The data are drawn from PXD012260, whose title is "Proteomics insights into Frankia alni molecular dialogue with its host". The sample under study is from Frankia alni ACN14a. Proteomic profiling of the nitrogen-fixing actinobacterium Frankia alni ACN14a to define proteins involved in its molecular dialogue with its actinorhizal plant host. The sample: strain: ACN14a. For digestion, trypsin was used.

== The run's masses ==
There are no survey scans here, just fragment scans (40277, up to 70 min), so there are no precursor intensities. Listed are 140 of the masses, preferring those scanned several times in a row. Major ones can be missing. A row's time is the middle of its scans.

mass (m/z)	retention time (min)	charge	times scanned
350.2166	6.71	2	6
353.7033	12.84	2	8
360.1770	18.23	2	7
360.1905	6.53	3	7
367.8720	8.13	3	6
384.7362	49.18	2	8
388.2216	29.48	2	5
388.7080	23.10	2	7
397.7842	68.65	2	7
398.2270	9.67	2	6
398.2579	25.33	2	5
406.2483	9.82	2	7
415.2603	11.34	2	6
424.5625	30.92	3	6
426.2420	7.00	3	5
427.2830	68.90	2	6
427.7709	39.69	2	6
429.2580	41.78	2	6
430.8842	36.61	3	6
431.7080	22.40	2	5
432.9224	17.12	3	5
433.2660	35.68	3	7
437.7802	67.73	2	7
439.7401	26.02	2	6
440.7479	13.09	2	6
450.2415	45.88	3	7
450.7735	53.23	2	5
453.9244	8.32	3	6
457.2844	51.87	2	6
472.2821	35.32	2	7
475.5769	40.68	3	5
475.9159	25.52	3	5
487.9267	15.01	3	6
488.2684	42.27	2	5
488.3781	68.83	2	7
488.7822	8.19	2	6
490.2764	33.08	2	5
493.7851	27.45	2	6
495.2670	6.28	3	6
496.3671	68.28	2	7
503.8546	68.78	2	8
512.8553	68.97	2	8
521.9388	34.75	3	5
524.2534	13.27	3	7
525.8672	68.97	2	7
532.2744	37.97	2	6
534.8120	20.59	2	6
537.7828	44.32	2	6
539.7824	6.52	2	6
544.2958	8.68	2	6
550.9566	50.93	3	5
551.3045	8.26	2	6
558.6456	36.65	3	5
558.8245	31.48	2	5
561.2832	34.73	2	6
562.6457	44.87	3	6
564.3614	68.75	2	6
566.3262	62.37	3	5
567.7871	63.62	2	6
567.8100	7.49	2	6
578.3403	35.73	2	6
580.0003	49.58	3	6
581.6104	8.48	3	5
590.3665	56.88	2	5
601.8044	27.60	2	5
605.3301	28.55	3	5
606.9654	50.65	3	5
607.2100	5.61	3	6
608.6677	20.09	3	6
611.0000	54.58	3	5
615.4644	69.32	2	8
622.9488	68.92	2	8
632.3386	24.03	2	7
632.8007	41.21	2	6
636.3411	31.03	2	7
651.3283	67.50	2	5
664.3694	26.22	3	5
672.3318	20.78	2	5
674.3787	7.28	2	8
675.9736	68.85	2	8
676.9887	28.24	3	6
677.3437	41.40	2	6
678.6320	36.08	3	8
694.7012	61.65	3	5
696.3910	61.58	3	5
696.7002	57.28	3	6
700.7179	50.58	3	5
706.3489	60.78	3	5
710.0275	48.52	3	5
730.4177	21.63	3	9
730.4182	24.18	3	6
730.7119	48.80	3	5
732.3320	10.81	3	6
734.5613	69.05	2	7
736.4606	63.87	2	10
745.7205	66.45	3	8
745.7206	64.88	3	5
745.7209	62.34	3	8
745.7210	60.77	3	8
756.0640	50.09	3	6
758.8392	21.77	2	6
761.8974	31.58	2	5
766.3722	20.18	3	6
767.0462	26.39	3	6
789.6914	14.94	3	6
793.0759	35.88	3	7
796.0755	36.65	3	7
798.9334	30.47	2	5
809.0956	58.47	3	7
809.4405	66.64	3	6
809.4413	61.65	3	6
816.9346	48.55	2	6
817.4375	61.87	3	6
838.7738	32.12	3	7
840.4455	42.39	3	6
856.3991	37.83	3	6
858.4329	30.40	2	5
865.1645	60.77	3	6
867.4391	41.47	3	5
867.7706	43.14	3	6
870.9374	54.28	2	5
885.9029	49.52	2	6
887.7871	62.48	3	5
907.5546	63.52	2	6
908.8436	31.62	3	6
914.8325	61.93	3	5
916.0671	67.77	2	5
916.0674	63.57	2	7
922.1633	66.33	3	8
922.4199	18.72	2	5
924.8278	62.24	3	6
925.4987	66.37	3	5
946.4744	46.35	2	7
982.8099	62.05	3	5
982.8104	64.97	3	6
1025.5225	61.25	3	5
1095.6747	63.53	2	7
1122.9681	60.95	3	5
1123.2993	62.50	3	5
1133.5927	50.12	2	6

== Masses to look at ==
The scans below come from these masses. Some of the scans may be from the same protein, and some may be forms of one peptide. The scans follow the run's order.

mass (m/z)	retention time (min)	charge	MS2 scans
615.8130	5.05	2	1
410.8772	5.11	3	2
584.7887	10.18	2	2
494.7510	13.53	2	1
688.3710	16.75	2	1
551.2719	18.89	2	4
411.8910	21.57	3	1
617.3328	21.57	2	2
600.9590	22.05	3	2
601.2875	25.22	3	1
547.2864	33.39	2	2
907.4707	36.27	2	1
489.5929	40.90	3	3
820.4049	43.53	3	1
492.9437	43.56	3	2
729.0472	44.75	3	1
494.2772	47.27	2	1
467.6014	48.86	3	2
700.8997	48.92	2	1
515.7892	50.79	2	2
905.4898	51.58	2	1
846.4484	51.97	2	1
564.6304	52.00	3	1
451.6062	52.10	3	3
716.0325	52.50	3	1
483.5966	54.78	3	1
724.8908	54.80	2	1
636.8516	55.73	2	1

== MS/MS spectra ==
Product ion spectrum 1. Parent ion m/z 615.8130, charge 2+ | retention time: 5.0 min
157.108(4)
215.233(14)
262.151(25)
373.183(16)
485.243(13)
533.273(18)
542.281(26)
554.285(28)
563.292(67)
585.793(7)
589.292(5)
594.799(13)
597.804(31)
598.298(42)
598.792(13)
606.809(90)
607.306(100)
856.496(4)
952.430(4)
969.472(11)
Plausible peptides: {"RTDEVRPDRS": 0.90}
From: Uncharacterized protein (FRAAL1536, Q0RQI2)
Fragment ions: 607.306 (precursor-18(2+) M+1), 606.809 (precursor-18(2+)), 563.292 (b9(2+)), 554.285 (b9-18(2+)), 262.151 (y2), 373.183 (b3), 485.243 (b8(2+)), 969.472 (b8)

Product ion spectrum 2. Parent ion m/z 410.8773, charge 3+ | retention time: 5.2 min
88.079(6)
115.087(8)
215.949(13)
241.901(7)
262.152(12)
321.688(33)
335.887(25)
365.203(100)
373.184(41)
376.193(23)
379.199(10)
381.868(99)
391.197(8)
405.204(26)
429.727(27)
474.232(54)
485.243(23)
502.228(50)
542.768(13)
The same neutral mass as scan 1, at another charge and at about the same time. The peaks in common include that scan's b3, b8(2+) and y2.
Plausible peptides: {"RTDEVRPDRS": 0.90}
From: Uncharacterized protein (FRAAL1536, Q0RQI2)
Fragment ions: 365.203 (y6(2+)), 474.232 (y4), 502.228 (b4), 373.184 (b3), 429.727 (y7(2+)), 405.204 (precursor-17(3+)), 485.243 (b8(2+)), 262.152 (y2), 379.199 (b6(2+))

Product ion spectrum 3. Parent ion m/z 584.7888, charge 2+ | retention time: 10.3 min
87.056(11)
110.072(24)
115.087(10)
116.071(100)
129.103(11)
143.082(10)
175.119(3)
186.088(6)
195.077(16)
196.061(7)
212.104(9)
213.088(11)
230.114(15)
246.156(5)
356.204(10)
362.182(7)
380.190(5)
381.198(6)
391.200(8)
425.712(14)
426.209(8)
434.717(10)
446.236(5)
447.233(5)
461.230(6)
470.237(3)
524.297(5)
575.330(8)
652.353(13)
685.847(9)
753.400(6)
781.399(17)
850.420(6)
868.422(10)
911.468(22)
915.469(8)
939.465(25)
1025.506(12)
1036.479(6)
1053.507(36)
Plausible peptides: {"AAGRPAQESANP": 0.99}
From: Integral membrane protein (FRAAL1607, Q0RQB4)
Fragment ions: 116.071 (y1), 1053.507 (b11), 939.465 (b10), 911.468 (a10), 781.399 (b8), 230.114 (y2), 425.712 (b9-18(2+)), 652.353 (b7), 1025.506 (a11), 87.056 (imm(N)), 213.088 (y2-17), 143.082 (b2), 868.422 (b9), 434.717 (b9(2+)), 356.204 (b4), 115.087 (a2), 212.104 (y2-18), 426.209 (b9-17(2+)), 391.200 (b8(2+)), 850.420 (b9-18), 1036.479 (b11-17), 186.088 (int(AN)), 461.230 (b10-18(2+)), 753.400 (a8), 524.297 (b6), 470.237 (b10(2+))

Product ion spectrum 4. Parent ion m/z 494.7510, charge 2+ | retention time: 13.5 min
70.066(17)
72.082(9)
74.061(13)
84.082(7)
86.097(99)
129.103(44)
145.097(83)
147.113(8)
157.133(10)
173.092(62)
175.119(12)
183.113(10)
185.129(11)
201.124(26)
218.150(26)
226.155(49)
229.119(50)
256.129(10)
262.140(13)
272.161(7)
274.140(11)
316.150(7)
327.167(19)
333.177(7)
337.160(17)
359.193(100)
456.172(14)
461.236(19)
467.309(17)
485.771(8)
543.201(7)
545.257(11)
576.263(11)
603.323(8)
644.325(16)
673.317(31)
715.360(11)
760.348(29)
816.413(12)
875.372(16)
Plausible peptides: {"TATAVADPKD": 0.99}
From: Uncharacterized protein (FRAAL1618, Q0RQA3)
Fragment ions: 359.193 (y3), 145.097 (a2), 173.092 (b2), 226.155 (int(PK)), 327.167 (b4-18), 70.066 (imm(P)), 644.325 (y6), 74.061 (a1), 262.140 (y2), 816.413 (y8), 545.257 (y5), 715.360 (y7), 274.140 (b3), 256.129 (b3-18), 72.082 (imm(V)), 272.161 (int(TAV)), 84.082 (imm(K-17))
Another precursor seems to contribute: IDSPDGADAK (2+), giving 147.113 (y1), 218.150 (y2), 229.119 (b2), 316.150 (b3), 333.177 (y3), 461.236 (y5), 576.263 (y6), 673.317 (y7), 760.348 (y8), 875.372 (y9)

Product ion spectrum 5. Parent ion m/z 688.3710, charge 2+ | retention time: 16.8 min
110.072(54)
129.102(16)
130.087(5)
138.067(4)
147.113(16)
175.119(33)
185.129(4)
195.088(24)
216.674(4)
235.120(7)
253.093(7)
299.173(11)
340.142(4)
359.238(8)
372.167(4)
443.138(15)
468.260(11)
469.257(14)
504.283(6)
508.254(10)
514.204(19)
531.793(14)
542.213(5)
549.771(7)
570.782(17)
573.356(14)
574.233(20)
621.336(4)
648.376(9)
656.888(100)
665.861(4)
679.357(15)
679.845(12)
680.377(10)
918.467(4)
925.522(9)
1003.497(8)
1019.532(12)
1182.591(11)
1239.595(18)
Plausible peptides: {"LAEHGLHGEATIK": 0.99}
From: Uncharacterized protein (FRAAL1618, Q0RQA3)
Fragment ions: 110.072 (imm(H)), 129.102 (y1-18), 147.113 (y1), 679.357 (precursor-18(2+)), 531.793 (y10(2+)), 679.845 (precursor-17(2+)), 508.254 (b5), 925.522 (y9), 549.771 (b11-18(2+)), 130.087 (y1-17), 185.129 (b2), 621.336 (b6)

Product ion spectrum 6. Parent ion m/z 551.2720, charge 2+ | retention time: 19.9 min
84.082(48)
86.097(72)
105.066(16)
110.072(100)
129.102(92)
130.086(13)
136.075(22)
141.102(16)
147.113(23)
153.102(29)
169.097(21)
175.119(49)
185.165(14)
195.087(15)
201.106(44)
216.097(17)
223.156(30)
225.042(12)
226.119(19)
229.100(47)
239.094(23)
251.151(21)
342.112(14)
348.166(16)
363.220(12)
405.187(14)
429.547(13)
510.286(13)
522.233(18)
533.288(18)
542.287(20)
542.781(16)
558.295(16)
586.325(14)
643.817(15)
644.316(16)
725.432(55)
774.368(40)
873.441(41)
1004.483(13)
Plausible peptides: {"PMVSESGAAPR": 0.99}
From: Metallo-beta-lactamase rhodanese-like domain protein (FRAAL6737, Q0RB28)
Fragment ions: 175.119 (y1), 229.100 (b2), 201.106 (a2), 873.441 (y9), 774.368 (y8), 216.097 (int(SGA)), 558.295 (y6), 1004.483 (y10)

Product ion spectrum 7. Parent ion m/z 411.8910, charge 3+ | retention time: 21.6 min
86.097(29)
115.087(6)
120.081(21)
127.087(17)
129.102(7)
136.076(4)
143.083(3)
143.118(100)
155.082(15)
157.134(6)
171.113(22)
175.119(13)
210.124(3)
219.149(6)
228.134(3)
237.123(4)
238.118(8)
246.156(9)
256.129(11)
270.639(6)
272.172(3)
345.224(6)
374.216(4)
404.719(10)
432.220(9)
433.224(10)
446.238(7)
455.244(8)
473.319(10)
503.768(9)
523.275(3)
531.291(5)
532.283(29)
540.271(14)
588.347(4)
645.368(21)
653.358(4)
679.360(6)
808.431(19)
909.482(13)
Plausible peptides: {"GIGPTYGDKVAR": 0.99}
From: Adenylosuccinate synthetase (purA, Q0RBA3)
Fragment ions: 143.118 (a2), 532.283 (y10(2+)), 86.097 (imm(L/I)), 171.113 (b2), 645.368 (y6), 808.431 (y7), 127.087 (int(GP-28)), 155.082 (int(GP)), 175.119 (y1), 909.482 (y8), 256.129 (int(GPT)), 473.319 (y4), 404.719 (y7(2+)), 246.156 (y2), 503.768 (y9(2+)), 455.244 (y8(2+)), 238.118 (int(GPT-18)), 446.238 (y8-18(2+)), 345.224 (y3), 136.076 (imm(Y)), 588.347 (y5), 523.275 (y10-18(2+)), 228.134 (b3), 210.124 (b3-18)

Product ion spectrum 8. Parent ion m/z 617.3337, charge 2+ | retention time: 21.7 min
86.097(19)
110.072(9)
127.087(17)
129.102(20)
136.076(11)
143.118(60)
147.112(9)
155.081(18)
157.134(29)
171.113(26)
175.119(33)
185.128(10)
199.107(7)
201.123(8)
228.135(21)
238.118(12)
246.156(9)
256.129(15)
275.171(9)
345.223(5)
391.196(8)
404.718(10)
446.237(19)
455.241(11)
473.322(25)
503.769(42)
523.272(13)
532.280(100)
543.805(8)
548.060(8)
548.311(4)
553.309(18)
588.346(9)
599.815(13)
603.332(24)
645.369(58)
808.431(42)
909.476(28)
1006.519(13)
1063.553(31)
Same neutral mass as scan 7, in a different charge state and at about the same time. Recurring here: scan 7's y5, y6, y7, y7(2+), y8, y8(2+), y9(2+) and y10(2+).
Plausible peptides: {"GIGPTYGDKVAR": 0.99}
From: Adenylosuccinate synthetase (purA, Q0RBA3)
Fragment ions: 532.280 (y10(2+)), 143.118 (a2), 645.369 (y6), 808.431 (y7), 503.769 (y9(2+)), 175.119 (y1), 1063.553 (y10), 909.476 (y8), 171.113 (b2), 473.322 (y4), 228.135 (b3), 446.237 (y8-18(2+)), 86.097 (imm(L/I)), 155.081 (int(GP)), 127.087 (int(GP-28)), 256.129 (int(GPT)), 523.272 (y10-18(2+)), 238.118 (int(GPT-18)), 136.076 (imm(Y)), 455.241 (y8(2+)), 404.718 (y7(2+)), 246.156 (y2), 588.346 (y5), 199.107 (int(PT)), 345.223 (y3)

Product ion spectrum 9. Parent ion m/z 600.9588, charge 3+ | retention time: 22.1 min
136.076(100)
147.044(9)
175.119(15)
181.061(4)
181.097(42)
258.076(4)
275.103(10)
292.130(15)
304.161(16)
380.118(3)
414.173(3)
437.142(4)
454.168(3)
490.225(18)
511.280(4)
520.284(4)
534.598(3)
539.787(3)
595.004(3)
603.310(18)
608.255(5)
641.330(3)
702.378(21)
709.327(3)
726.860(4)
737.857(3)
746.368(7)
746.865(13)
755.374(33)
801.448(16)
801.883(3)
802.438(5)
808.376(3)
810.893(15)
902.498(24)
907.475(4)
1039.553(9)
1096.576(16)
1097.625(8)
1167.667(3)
Plausible peptides: {"YQGGNNAGHTVVIGEER": 0.99}
From: Adenylosuccinate synthetase (purA, Q0RBA3)
Fragment ions: 136.076 (imm(Y)), 755.374 (y15(2+)), 902.498 (y8), 702.378 (y6), 603.310 (y5), 490.225 (y4), 1096.576 (y10), 801.448 (y7), 304.161 (y2), 292.130 (b2), 810.893 (y16-17(2+)), 175.119 (y1), 746.865 (y15-17(2+)), 275.103 (b2-17), 1039.553 (y9), 746.368 (y15-18(2+)), 726.860 (y14(2+)), 520.284 (y9(2+)), 511.280 (y9-18(2+)), 641.330 (y12(2+)), 539.787 (y10-18(2+))

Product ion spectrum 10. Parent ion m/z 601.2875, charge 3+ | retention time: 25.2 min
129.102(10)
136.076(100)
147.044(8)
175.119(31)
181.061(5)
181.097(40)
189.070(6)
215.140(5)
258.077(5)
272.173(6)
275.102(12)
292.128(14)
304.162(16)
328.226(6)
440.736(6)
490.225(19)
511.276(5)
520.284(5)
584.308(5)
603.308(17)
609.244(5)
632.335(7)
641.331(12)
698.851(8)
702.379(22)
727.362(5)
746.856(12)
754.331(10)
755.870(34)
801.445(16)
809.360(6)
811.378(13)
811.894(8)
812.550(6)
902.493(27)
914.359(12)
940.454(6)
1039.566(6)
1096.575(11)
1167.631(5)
Compared with scan 9, the neutral mass is about 0.99 Da heavier. The peaks in common include scan 9's y5, y6, y7, y8, y9, y9(2+), y10 and y12(2+). Moved by the same mass, divided by the ion's charge: that scan's y14(2+) to 727.362, y15(2+) to 755.870.
Plausible peptides: {"YQGGN[+0.9840]NAGHTVVIGEER": 0.90, "YQGGNN[+0.9840]AGHTVVIGEER": 0.05}
These differ only in where the modification sits.
From: Adenylosuccinate synthetase (purA, Q0RBA3)
Fragment ions (best match): 136.076 (imm(Y)), 755.870 (y15(2+)), 175.119 (y1), 902.493 (y8), 702.379 (y6), 490.225 (y4), 603.308 (y5), 801.445 (y7), 304.162 (y2), 292.128 (b2), 811.378 (y16-17(2+)), 746.856 (y15-18(2+)), 641.331 (y12(2+)), 275.102 (b2-17), 1096.575 (y10), 698.851 (y13(2+)), 632.335 (y12-18(2+)), 1039.566 (y9), 1167.631 (y11), 511.276 (y9-18(2+)), 727.362 (y14(2+)), 520.284 (y9(2+)), 584.308 (y11(2+))

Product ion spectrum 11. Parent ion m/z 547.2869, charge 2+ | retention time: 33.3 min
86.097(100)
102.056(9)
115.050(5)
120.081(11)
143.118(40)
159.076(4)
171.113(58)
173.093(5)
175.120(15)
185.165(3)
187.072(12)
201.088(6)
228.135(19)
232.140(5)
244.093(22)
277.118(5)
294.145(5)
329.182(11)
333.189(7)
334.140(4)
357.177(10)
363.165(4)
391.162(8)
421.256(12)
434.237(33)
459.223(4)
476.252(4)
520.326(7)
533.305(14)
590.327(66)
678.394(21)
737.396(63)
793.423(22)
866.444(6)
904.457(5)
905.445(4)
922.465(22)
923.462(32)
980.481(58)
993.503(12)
Plausible peptides: {"IGGEFGVTTGR": 0.99}
From: Adenylosuccinate synthetase (purA, Q0RBA3)
Fragment ions: 86.097 (imm(L/I)), 590.327 (y6), 737.396 (y7), 980.481 (y10), 171.113 (b2), 143.118 (a2), 434.237 (y4), 923.462 (y9), 244.093 (int(GGE)), 228.135 (b3), 175.120 (y1), 533.305 (y5), 187.072 (int(GE)), 329.182 (a4), 120.081 (imm(F)), 357.177 (b4), 102.056 (imm(E)), 391.162 (int(GGEF)), 333.189 (y3), 866.444 (y8), 277.118 (int(EF)), 232.140 (y2), 115.050 (int(GG)), 159.076 (int(TG)), 334.140 (int(GEF)), 905.445 (y9-18)
Another precursor seems to contribute: VAEDGTVFVR (2+), giving 421.256 (y3), 520.326 (y4), 678.394 (y6), 793.423 (y7), 922.465 (y8), 993.503 (y9)

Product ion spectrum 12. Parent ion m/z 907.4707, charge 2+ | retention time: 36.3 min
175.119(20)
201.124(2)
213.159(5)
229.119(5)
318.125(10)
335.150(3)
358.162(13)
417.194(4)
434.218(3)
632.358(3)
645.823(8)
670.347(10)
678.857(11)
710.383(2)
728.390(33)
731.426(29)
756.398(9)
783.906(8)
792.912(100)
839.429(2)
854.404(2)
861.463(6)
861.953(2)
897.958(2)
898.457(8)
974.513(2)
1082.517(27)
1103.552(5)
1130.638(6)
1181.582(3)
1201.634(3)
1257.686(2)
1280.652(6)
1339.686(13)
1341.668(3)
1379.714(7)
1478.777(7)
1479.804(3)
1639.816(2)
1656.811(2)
Plausible peptides: {"LDEVPREQDVVVVC[+57.0215]R selected as M+1": 0.99}
From: Metallo-beta-lactamase rhodanese-like domain protein (FRAAL6737, Q0RB28)
Fragment ions: 792.912 (y13(2+)), 728.390 (y12(2+)), 731.426 (y6), 1082.517 (b9), 175.119 (y1), 1339.686 (y11-17), 358.162 (b3), 678.857 (y11(2+)), 670.347 (y11-17(2+)), 318.125 (y2-17), 783.906 (y13-18(2+)), 898.457 (precursor-17(2+)), 1478.777 (b13), 1379.714 (b12), 1280.652 (b11), 1103.552 (y9), 229.119 (b2), 417.194 (y3-17), 1181.582 (b10), 632.358 (y5), 335.150 (y2), 434.218 (y3), 974.513 (y8), 201.124 (a2), 897.958 (precursor-18(2+)), 839.429 (b7), 710.383 (b6)

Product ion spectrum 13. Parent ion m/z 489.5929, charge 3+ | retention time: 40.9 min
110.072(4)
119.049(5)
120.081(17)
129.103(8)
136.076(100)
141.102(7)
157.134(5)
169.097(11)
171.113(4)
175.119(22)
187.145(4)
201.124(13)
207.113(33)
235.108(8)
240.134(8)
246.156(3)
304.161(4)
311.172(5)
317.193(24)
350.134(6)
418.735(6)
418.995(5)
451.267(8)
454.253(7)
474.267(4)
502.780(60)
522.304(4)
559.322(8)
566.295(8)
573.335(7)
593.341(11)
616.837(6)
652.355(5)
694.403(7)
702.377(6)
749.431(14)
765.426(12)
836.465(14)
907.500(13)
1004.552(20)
Plausible peptides: {"YADLPAAAKDYIR": 0.99}
From: Adenylosuccinate synthetase (purA, Q0RBA3)
Fragment ions: 136.076 (imm(Y)), 502.780 (y9(2+)), 207.113 (a2), 175.119 (y1), 1004.552 (y9), 836.465 (y7), 907.500 (y8), 765.426 (y6), 169.097 (int(PA)), 559.322 (y10(2+)), 235.108 (b2), 240.134 (int(PAA)), 566.295 (y4), 451.267 (y3), 141.102 (int(PA-28)), 454.253 (y8(2+)), 350.134 (b3), 418.735 (y7(2+)), 616.837 (y11(2+)), 652.355 (y12(2+)), 311.172 (int(PAAA))

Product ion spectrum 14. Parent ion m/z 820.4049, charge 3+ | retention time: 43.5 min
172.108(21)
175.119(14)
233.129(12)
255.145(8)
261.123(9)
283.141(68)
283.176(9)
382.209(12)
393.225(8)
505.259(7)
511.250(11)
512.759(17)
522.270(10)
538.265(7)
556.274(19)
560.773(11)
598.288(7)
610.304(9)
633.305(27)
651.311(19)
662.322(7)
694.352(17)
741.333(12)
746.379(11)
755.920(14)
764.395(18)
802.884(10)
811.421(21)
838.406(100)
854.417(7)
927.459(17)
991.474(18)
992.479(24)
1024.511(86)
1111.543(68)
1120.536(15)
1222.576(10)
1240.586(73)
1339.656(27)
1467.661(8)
Plausible peptides: {"SGPGKEPGGAPGQVESPYIEEFAR": 0.90}
From: Uncharacterized protein (FRAAL1536, Q0RQI2)
Fragment ions: 838.406 (b10), 1024.511 (y8), 1240.586 (y10), 283.141 (int(PGQ)), 1111.543 (y9), 633.305 (y5-18), 1339.656 (y11), 992.479 (b12), 556.274 (b6), 651.311 (y5), 764.395 (y6), 927.459 (y7), 512.759 (y8(2+)), 1120.536 (b13), 175.119 (y1), 233.129 (int(PY-28)), 382.209 (int(PGQV)), 560.773 (b13(2+)), 746.379 (y6-18), 511.250 (int(PGQVE)), 1222.576 (y10-18), 522.270 (y4), 802.884 (y14-17(2+)), 610.304 (b14(2+)), 283.176 (int(PGK)), 261.123 (int(PY)), 393.225 (y3), 598.288 (int(PGQVES)), 538.265 (b6-18)

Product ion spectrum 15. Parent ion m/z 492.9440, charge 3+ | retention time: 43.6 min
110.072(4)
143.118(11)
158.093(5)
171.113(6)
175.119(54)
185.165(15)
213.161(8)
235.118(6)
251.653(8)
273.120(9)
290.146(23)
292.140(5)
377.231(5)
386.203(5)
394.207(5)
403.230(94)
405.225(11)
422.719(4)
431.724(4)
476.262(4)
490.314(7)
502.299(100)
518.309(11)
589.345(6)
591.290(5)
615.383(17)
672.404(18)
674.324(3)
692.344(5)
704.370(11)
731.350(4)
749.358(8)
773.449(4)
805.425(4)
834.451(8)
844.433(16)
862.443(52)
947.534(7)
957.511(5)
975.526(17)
Plausible peptides: {"LGPHIADTGLVLDR": 0.99}
From: Adenylosuccinate synthetase (purA, Q0RBA3)
Fragment ions: 502.299 (y4), 403.230 (y3), 175.119 (y1), 862.443 (b9), 290.146 (y2), 672.404 (y6), 615.383 (y5), 975.526 (b10), 844.433 (b9-18), 185.165 (int(LV-28)), 518.309 (b5), 405.225 (b4), 143.118 (a2), 704.370 (b7), 273.120 (y2-17), 834.451 (a9), 251.653 (y4(2+)), 213.161 (int(LV)), 947.534 (a10), 490.314 (a5), 235.118 (int(PH)), 589.345 (b6), 171.113 (b2), 957.511 (b10-18), 377.231 (a4), 386.203 (y3-17), 158.093 (y1-17), 292.140 (int(GPH)), 394.207 (b8-18(2+)), 431.724 (b9(2+)), 805.425 (b8), 422.719 (b9-18(2+)), 110.072 (imm(H)), 773.449 (y7)

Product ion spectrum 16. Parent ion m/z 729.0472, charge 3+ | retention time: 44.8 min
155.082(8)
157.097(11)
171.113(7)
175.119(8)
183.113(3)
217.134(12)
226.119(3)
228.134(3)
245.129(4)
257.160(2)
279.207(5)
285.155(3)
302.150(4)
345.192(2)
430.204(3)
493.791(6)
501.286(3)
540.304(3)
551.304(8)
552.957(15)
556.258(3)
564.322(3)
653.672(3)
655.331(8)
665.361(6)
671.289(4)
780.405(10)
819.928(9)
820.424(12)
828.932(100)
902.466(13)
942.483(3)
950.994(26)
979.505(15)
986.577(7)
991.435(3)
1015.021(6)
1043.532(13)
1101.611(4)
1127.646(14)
Plausible peptides: {"VGAGPFPTELDDKVGEELRR": 0.99}
From: Adenylosuccinate synthetase (purA, Q0RBA3)
Fragment ions: 828.932 (y14(2+)), 950.994 (y16(2+)), 979.505 (y17(2+)), 1043.532 (y19(2+)), 902.466 (y15(2+)), 820.424 (y14-17(2+)), 217.134 (int(PF-28)), 157.097 (b2), 780.405 (y13(2+)), 819.928 (y14-18(2+)), 551.304 (y9(2+)), 155.082 (int(GP)), 655.331 (b13-18(2+)), 175.119 (y1), 986.577 (y8), 665.361 (y11(2+)), 493.791 (y8(2+)), 1015.021 (y18(2+)), 1101.611 (y9), 245.129 (int(PF)), 302.150 (int(GPF)), 671.289 (int(PTELDD)), 285.155 (b4), 942.483 (y16-17(2+)), 226.119 (int(AGP)), 556.258 (int(PTELD)), 228.134 (b3), 257.160 (a4)

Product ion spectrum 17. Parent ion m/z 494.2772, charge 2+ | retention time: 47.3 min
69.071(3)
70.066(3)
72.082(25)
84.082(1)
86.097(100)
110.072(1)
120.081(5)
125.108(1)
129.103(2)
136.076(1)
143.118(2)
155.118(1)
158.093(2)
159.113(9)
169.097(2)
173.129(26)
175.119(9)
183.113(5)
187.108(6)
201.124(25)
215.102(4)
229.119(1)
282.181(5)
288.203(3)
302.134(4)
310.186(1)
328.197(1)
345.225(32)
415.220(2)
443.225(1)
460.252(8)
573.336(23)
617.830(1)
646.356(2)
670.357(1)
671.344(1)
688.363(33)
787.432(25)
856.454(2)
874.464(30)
Plausible peptides: {"ISVDLDGLR": 0.99}
From: Uncharacterized protein (FRAAL1536, Q0RQI2)
Fragment ions: 86.097 (imm(L/I)), 688.363 (y6), 345.225 (y3), 874.464 (y8), 173.129 (a2), 787.432 (y7), 201.124 (b2), 72.082 (imm(V)), 573.336 (y5), 175.119 (y1), 159.113 (int(SV-28)), 460.252 (y4), 187.108 (int(SV)), 282.181 (b3-18), 183.113 (b2-18), 215.102 (int(VD)), 302.134 (int(SVD)), 288.203 (y2), 856.454 (y8-18), 158.093 (y1-17), 415.220 (b4), 169.097 (int(SV-18)), 229.119 (int(DL)), 328.197 (y3-17), 443.225 (y4-17), 670.357 (y6-18)

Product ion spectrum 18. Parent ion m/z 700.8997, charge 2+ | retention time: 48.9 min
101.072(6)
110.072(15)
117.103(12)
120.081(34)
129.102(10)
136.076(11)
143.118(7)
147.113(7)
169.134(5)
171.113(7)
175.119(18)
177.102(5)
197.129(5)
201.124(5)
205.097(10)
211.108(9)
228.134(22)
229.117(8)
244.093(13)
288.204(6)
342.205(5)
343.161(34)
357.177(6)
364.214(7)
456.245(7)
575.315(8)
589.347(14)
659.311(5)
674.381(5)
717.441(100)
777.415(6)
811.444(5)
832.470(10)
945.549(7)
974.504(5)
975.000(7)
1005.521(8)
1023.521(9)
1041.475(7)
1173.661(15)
Plausible peptides: {"VQDLLDPGIFRK": 0.99}
From: Adenylosuccinate synthetase (purA, Q0RBA3)
Fragment ions: 717.441 (y6), 120.081 (imm(F)), 343.161 (b3), 228.134 (b2), 1173.661 (y10), 244.093 (int(QD)), 129.102 (y1-18), 832.470 (y7), 211.108 (b2-17), 229.117 (int(DL)), 456.245 (b4), 945.549 (y8), 147.113 (y1), 143.118 (int(GI-28)), 171.113 (int(GI)), 357.177 (int(QDL)), 101.072 (imm(Q)), 342.205 (int(DLL)), 201.124 (int(DL-28))

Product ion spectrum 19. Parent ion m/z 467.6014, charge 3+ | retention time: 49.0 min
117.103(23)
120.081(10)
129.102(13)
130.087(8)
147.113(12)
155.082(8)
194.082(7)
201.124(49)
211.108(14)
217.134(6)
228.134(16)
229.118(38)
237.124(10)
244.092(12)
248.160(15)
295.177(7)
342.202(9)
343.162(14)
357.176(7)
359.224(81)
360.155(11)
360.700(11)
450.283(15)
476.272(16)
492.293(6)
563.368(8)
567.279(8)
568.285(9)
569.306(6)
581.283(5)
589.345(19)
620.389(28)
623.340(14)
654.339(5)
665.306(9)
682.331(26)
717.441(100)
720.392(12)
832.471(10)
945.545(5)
Same neutral mass as scan 18, at another charge and at about the same time. Shared peaks include that scan's b2, b3, y1, y6, y7 and y8.
Plausible peptides: {"VQDLLDPGIFRK": 0.99}
From: Adenylosuccinate synthetase (purA, Q0RBA3)
Fragment ions: 717.441 (y6), 359.224 (y6(2+)), 201.124 (int(DL-28)), 229.118 (int(DL)), 620.389 (y5), 228.134 (b2), 450.283 (y3), 343.162 (b3), 211.108 (b2-17), 129.102 (y1-18), 147.113 (y1), 244.092 (int(QD)), 120.081 (imm(F)), 832.471 (y7), 342.202 (int(DLL)), 155.082 (int(PG)), 563.368 (y4), 130.087 (y1-17), 357.176 (int(QDL)), 217.134 (y3-17(2+)), 945.545 (y8)
Another precursor seems to contribute: TYRFNPFDLTK (3+), giving 248.160 (y2), 476.272 (y4), 568.285 (b4), 623.340 (y5), 682.331 (b5), 720.392 (y6)

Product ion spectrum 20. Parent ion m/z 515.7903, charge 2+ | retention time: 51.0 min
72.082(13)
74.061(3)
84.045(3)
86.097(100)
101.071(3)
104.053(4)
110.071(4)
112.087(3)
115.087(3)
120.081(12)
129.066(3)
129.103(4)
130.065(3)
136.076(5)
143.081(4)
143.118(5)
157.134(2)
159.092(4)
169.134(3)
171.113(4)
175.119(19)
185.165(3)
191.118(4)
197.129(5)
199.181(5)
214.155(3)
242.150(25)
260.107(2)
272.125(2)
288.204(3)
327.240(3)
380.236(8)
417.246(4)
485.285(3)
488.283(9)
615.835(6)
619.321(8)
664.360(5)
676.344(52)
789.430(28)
Plausible peptides: {"AGILGMALER": 0.99}
From: TetR-family transcriptional regulator (FRAAL1425, Q0RQU0)
Fragment ions: 86.097 (imm(L/I)), 676.344 (y6), 789.430 (y7), 242.150 (b3), 175.119 (y1), 488.283 (y4), 619.321 (y5), 143.118 (int(GI-28)), 417.246 (y3), 104.053 (imm(M)), 171.113 (int(GI)), 214.155 (a3), 129.066 (b2), 101.071 (a2), 84.045 (imm(E-18)), 112.087 (imm(R-17)), 260.107 (int(GMA))

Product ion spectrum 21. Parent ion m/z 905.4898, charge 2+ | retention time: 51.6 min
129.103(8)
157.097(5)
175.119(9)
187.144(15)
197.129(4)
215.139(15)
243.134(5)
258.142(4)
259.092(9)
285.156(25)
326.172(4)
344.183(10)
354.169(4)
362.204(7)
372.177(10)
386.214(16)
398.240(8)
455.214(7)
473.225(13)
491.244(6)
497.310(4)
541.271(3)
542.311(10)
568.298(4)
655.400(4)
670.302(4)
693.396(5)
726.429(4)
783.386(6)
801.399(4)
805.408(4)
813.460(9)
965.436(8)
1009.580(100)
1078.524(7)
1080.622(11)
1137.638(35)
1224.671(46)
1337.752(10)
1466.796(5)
Plausible peptides: {"TLEELSGAPVSAIGVGPGR": 0.99}
From: Adenylosuccinate synthetase (purA, Q0RBA3)
Fragment ions: 1009.580 (y11), 1224.671 (y14), 1137.638 (y13), 386.214 (y4), 215.139 (b2), 187.144 (a2), 473.225 (b4), 1080.622 (y12), 542.311 (y6), 1337.752 (y15), 372.177 (int(LEE)), 344.183 (b3), 259.092 (int(EE)), 813.460 (y9), 175.119 (y1), 129.103 (int(GV-28)), 455.214 (b4-18), 783.386 (b8-18), 1466.796 (y16), 157.097 (int(GV)), 243.134 (int(LE)), 326.172 (b3-18), 801.399 (b8), 197.129 (b2-18), 726.429 (y8), 568.298 (b5-18), 354.169 (int(LEE-18))

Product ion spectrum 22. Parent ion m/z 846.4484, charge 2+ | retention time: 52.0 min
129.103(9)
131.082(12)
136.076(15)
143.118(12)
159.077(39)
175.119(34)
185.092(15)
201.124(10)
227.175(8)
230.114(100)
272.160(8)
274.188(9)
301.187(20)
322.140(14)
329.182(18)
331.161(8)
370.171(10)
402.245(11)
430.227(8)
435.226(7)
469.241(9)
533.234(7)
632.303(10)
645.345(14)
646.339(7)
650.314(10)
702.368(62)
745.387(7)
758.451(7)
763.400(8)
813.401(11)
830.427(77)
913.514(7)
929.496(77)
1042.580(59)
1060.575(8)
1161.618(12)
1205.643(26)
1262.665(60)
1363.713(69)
Plausible peptides: {"SAAVTGYLVQGGWQVR": 0.99}
From: Metallo-beta-lactamase rhodanese-like domain protein (FRAAL6737, Q0RB28)
Fragment ions: 230.114 (b3), 929.496 (y8), 830.427 (y7), 1363.713 (y12), 702.368 (y6), 1262.665 (y11), 1042.580 (y9), 159.077 (b2), 175.119 (y1), 1205.643 (y10), 301.187 (a4), 329.182 (b4), 136.076 (imm(Y)), 645.345 (y5), 322.140 (int(TGY)), 131.082 (a2), 813.401 (y7-17), 402.245 (y3), 201.124 (int(VT)), 650.314 (b7), 632.303 (b7-18), 274.188 (y2), 469.241 (b6-18), 272.160 (int(AVT)), 763.400 (b8), 430.227 (b5), 435.226 (int(TGYL)), 745.387 (b8-18)

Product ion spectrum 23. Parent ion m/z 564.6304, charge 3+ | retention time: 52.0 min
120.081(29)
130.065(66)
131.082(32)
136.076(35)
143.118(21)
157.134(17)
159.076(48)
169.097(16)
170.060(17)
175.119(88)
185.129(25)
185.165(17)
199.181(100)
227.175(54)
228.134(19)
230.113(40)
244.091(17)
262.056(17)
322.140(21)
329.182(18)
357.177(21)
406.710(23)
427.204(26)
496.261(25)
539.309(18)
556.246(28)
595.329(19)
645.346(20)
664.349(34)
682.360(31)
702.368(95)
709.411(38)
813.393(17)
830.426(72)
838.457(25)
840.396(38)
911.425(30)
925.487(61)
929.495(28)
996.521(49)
Same neutral mass as scan 22, in a different charge state and at about the same time. Shared peaks include that scan's b2, b3, b4, y1, y5, y6, y7 and y8.
Plausible peptides: {"SAAVTGYLVQGGWQVR": 0.90}
From: Metallo-beta-lactamase rhodanese-like domain protein (FRAAL6737, Q0RB28)
Fragment ions: 702.368 (y6), 175.119 (y1), 830.426 (y7), 159.076 (b2), 230.113 (b3), 136.076 (imm(Y)), 131.082 (a2), 682.360 (y12(2+)), 929.495 (y8), 322.140 (int(TGY)), 645.346 (y5), 329.182 (b4), 813.393 (y7-17)
Another precursor seems to contribute: LLLAGDLASEGINLHR (3+), giving 227.175 (b2), 539.309 (y4), 709.411 (y6), 838.457 (y7), 925.487 (y8), 996.521 (y9)

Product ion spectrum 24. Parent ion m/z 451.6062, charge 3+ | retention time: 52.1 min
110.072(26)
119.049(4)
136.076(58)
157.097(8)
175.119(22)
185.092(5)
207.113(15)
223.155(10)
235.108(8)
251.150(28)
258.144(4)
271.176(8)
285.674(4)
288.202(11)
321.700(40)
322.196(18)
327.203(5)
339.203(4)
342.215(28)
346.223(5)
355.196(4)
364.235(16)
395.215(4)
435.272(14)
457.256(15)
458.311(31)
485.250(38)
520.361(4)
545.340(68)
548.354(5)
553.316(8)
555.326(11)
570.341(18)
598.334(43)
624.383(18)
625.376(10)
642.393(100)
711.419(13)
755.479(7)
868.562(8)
Plausible peptides: {"YALHLIPSGILR": 0.99}
From: Adenylosuccinate synthetase (purA, Q0RBA3)
Fragment ions: 642.393 (y6), 545.340 (y5), 136.076 (imm(Y)), 598.334 (b5), 321.700 (y6(2+)), 485.250 (b4), 458.311 (y4), 251.150 (int(LH)), 110.072 (imm(H)), 175.119 (y1), 570.341 (a5), 624.383 (y6-18), 364.235 (int(LHL)), 457.256 (a4), 207.113 (a2), 435.272 (int(ALHL)), 711.419 (b6), 288.202 (y2), 223.155 (int(LH-28)), 157.097 (int(PS-28)), 868.562 (y8), 235.108 (b2), 271.176 (y2-17), 755.479 (y7), 185.092 (int(PS)), 355.196 (int(IPSG)), 258.144 (int(SGI))

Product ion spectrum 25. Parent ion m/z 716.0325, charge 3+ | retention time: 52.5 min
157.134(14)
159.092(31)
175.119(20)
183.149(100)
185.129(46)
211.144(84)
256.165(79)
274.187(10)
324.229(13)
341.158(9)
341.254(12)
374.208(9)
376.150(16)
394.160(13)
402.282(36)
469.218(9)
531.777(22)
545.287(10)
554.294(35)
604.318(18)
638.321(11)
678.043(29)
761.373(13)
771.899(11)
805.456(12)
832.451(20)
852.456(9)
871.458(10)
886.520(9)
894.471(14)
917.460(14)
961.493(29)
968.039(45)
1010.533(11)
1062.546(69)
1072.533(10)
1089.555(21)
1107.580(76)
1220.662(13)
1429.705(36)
Plausible peptides: {"PIYTELPGWQEDLSDVRK": 0.99}
From: Adenylosuccinate synthetase (purA, Q0RBA3)
Fragment ions: 183.149 (a2), 211.144 (b2), 402.282 (y3), 1429.705 (y12), 159.092 (imm(W)), 961.493 (y8), 1089.555 (y9), 832.451 (y7), 376.150 (int(YTE-18)), 394.160 (int(YTE)), 638.321 (y10(2+)), 771.899 (y13(2+)), 545.287 (y9(2+)), 871.458 (b8), 1072.533 (y9-17), 469.218 (int(PGWQ)), 374.208 (b3)

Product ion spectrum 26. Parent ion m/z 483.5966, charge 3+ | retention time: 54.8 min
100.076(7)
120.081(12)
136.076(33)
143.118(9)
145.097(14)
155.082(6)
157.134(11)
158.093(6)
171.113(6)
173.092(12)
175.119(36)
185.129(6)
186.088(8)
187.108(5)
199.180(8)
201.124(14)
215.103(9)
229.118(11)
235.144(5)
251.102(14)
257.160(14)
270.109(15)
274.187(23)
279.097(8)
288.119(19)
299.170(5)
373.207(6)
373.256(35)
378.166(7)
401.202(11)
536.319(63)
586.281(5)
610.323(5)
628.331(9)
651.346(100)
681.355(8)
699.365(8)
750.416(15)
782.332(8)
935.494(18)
Plausible peptides: {"ATDLLGGAVDYVVR": 0.99}
From: Adenylosuccinate synthetase (purA, Q0RBA3)
Fragment ions: 651.346 (y5), 536.319 (y4), 175.119 (y1), 373.256 (y3), 136.076 (imm(Y)), 274.187 (y2), 288.119 (b3), 935.494 (y9), 750.416 (y6), 270.109 (b3-18), 251.102 (int(DY-28)), 145.097 (a2), 257.160 (y2-17), 201.124 (int(DL-28)), 173.092 (b2), 229.118 (int(DL)), 401.202 (b4), 628.331 (b7), 143.118 (int(LG-28)), 215.103 (int(VD)), 279.097 (int(DY)), 186.088 (int(GGA)), 681.355 (b8-18), 699.365 (b8), 378.166 (int(VDY)), 155.082 (b2-18), 171.113 (int(LG)), 373.207 (a4), 158.093 (y1-17), 299.170 (int(LGGA)), 610.323 (b7-18), 187.108 (int(VD-28))

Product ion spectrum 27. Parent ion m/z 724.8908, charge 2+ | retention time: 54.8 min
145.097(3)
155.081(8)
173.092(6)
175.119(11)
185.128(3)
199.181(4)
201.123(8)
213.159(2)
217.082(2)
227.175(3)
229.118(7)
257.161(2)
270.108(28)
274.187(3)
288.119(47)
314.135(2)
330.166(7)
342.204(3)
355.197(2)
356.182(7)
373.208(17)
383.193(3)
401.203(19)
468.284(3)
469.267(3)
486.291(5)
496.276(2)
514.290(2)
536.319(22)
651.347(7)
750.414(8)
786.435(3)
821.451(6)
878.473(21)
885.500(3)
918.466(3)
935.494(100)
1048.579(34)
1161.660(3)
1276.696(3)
The same neutral mass as scan 26, at another charge and at about the same time. Shared peaks include that scan's b3, b4, y1, y2, y4, y5, y6 and y9.
Plausible peptides: {"ATDLLGGAVDYVVR": 0.99}
From: Adenylosuccinate synthetase (purA, Q0RBA3)
Fragment ions: 935.494 (y9), 288.119 (b3), 1048.579 (y10), 270.108 (b3-18), 536.319 (y4), 878.473 (y8), 401.203 (b4), 373.208 (a4), 175.119 (y1), 155.081 (b2-18), 750.414 (y6), 201.123 (int(DL-28)), 229.118 (int(DL)), 651.347 (y5), 330.166 (int(TDL)), 821.451 (y7), 173.092 (b2), 486.291 (a5), 199.181 (int(LL-28)), 342.204 (int(DLL)), 383.193 (b4-18), 274.187 (y2), 227.175 (int(LL)), 1161.660 (y11), 1276.696 (y12), 145.097 (a2), 918.466 (y9-17), 496.276 (b5-18), 217.082 (int(TD)), 257.161 (y2-17), 514.290 (b5)

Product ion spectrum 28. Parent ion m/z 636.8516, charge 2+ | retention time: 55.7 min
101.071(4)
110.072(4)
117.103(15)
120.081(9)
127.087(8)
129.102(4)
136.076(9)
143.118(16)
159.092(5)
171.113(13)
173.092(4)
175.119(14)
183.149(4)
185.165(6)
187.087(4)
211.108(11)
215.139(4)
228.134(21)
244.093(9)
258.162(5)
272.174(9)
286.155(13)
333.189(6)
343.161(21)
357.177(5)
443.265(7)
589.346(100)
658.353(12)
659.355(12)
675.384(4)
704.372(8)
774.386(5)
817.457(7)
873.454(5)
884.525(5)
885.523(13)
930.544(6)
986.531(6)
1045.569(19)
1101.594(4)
Relative to scan 19, this peptide measures about 128.09 Da lighter. Shared peaks include that scan's b2 and b3. Moved by the same mass: scan 19's y6 to 589.346 (y5 here), y7 to 704.372 (y6 here), y8 to 817.457 (y7 here).
Plausible peptides: {"VQDLLDPGIFR": 0.99}
From: Adenylosuccinate synthetase (purA, Q0RBA3)
Fragment ions: 589.346 (y5), 228.134 (b2), 343.161 (b3), 1045.569 (y9), 143.118 (int(GI-28)), 175.119 (y1), 171.113 (int(GI)), 211.108 (b2-17), 244.093 (int(QD)), 120.081 (imm(F)), 704.372 (y6), 817.457 (y7), 930.544 (y8), 357.177 (int(QDL)), 101.071 (imm(Q))

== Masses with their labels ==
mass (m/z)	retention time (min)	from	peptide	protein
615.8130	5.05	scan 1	RTDEVRPDRS	Uncharacterized protein (Q0RQI2)
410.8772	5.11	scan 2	RTDEVRPDRS	Uncharacterized protein (Q0RQI2)
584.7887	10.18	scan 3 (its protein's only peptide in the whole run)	AAGRPAQESANP	Integral membrane protein (Q0RQB4) (rests on one peptide)
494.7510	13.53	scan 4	TATAVADPKD	Uncharacterized protein (Q0RQA3)
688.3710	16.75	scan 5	LAEHGLHGEATIK	Uncharacterized protein (Q0RQA3)
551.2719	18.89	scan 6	PMVSESGAAPR	Metallo-beta-lactamase rhodanese-like domain protein (Q0RB28)
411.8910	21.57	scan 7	GIGPTYGDKVAR	purA
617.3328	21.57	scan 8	GIGPTYGDKVAR	purA
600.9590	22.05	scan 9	YQGGNNAGHTVVIGEER	purA
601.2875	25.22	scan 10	YQGGN[+0.9840]NAGHTVVIGEER (site uncertain)	purA
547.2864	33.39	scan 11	IGGEFGVTTGR	purA
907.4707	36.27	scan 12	LDEVPREQDVVVVC[+57.0215]R selected as M+1	Metallo-beta-lactamase rhodanese-like domain protein (Q0RB28)
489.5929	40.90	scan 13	YADLPAAAKDYIR	purA
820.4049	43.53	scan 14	SGPGKEPGGAPGQVESPYIEEFAR	Uncharacterized protein (Q0RQI2)
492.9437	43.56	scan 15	LGPHIADTGLVLDR	purA
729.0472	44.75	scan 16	VGAGPFPTELDDKVGEELRR	purA
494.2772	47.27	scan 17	ISVDLDGLR	Uncharacterized protein (Q0RQI2)
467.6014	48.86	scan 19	VQDLLDPGIFRK	purA
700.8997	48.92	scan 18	VQDLLDPGIFRK	purA
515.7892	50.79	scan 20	AGILGMALER	TetR-family transcriptional regulator (Q0RQU0)
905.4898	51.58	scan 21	TLEELSGAPVSAIGVGPGR	purA
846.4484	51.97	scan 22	SAAVTGYLVQGGWQVR	Metallo-beta-lactamase rhodanese-like domain protein (Q0RB28)
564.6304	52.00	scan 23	SAAVTGYLVQGGWQVR	Metallo-beta-lactamase rhodanese-like domain protein (Q0RB28)
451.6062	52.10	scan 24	YALHLIPSGILR	purA
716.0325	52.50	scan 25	PIYTELPGWQEDLSDVRK	purA
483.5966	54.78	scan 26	ATDLLGGAVDYVVR	purA
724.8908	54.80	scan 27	ATDLLGGAVDYVVR	purA
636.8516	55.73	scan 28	VQDLLDPGIFR	purA

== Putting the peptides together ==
- Scans 1, 2, 14 and 17: 3 peptides of Uncharacterized protein (FRAAL1536, Q0RQI2). These scans cover residues 5-13, 177-200 and 211-220 of its 220 residues.
- Scans 4 and 5: 2 peptides of Uncharacterized protein (FRAAL1618, Q0RQA3). These scans cover residues 66-78 and 151-160 of its 160 residues.
- Scans 6, 12, 22 and 23: 3 peptides of Metallo-beta-lactamase rhodanese-like domain protein (FRAAL6737, Q0RB28). These scans cover residues 55-69, 74-89 and 104-114 of its 116 residues.
- Scans 7, 8, 9, 10, 11, 13, 15, 16, 18, 19, 21, 24, 25, 26, 27 and 28: 12 peptides of Adenylosuccinate synthetase (purA, Q0RBA3). These scans cover residues 19-61, 131-142, 147-158, 196-209, 272-302 and 368-417 of its 427 residues.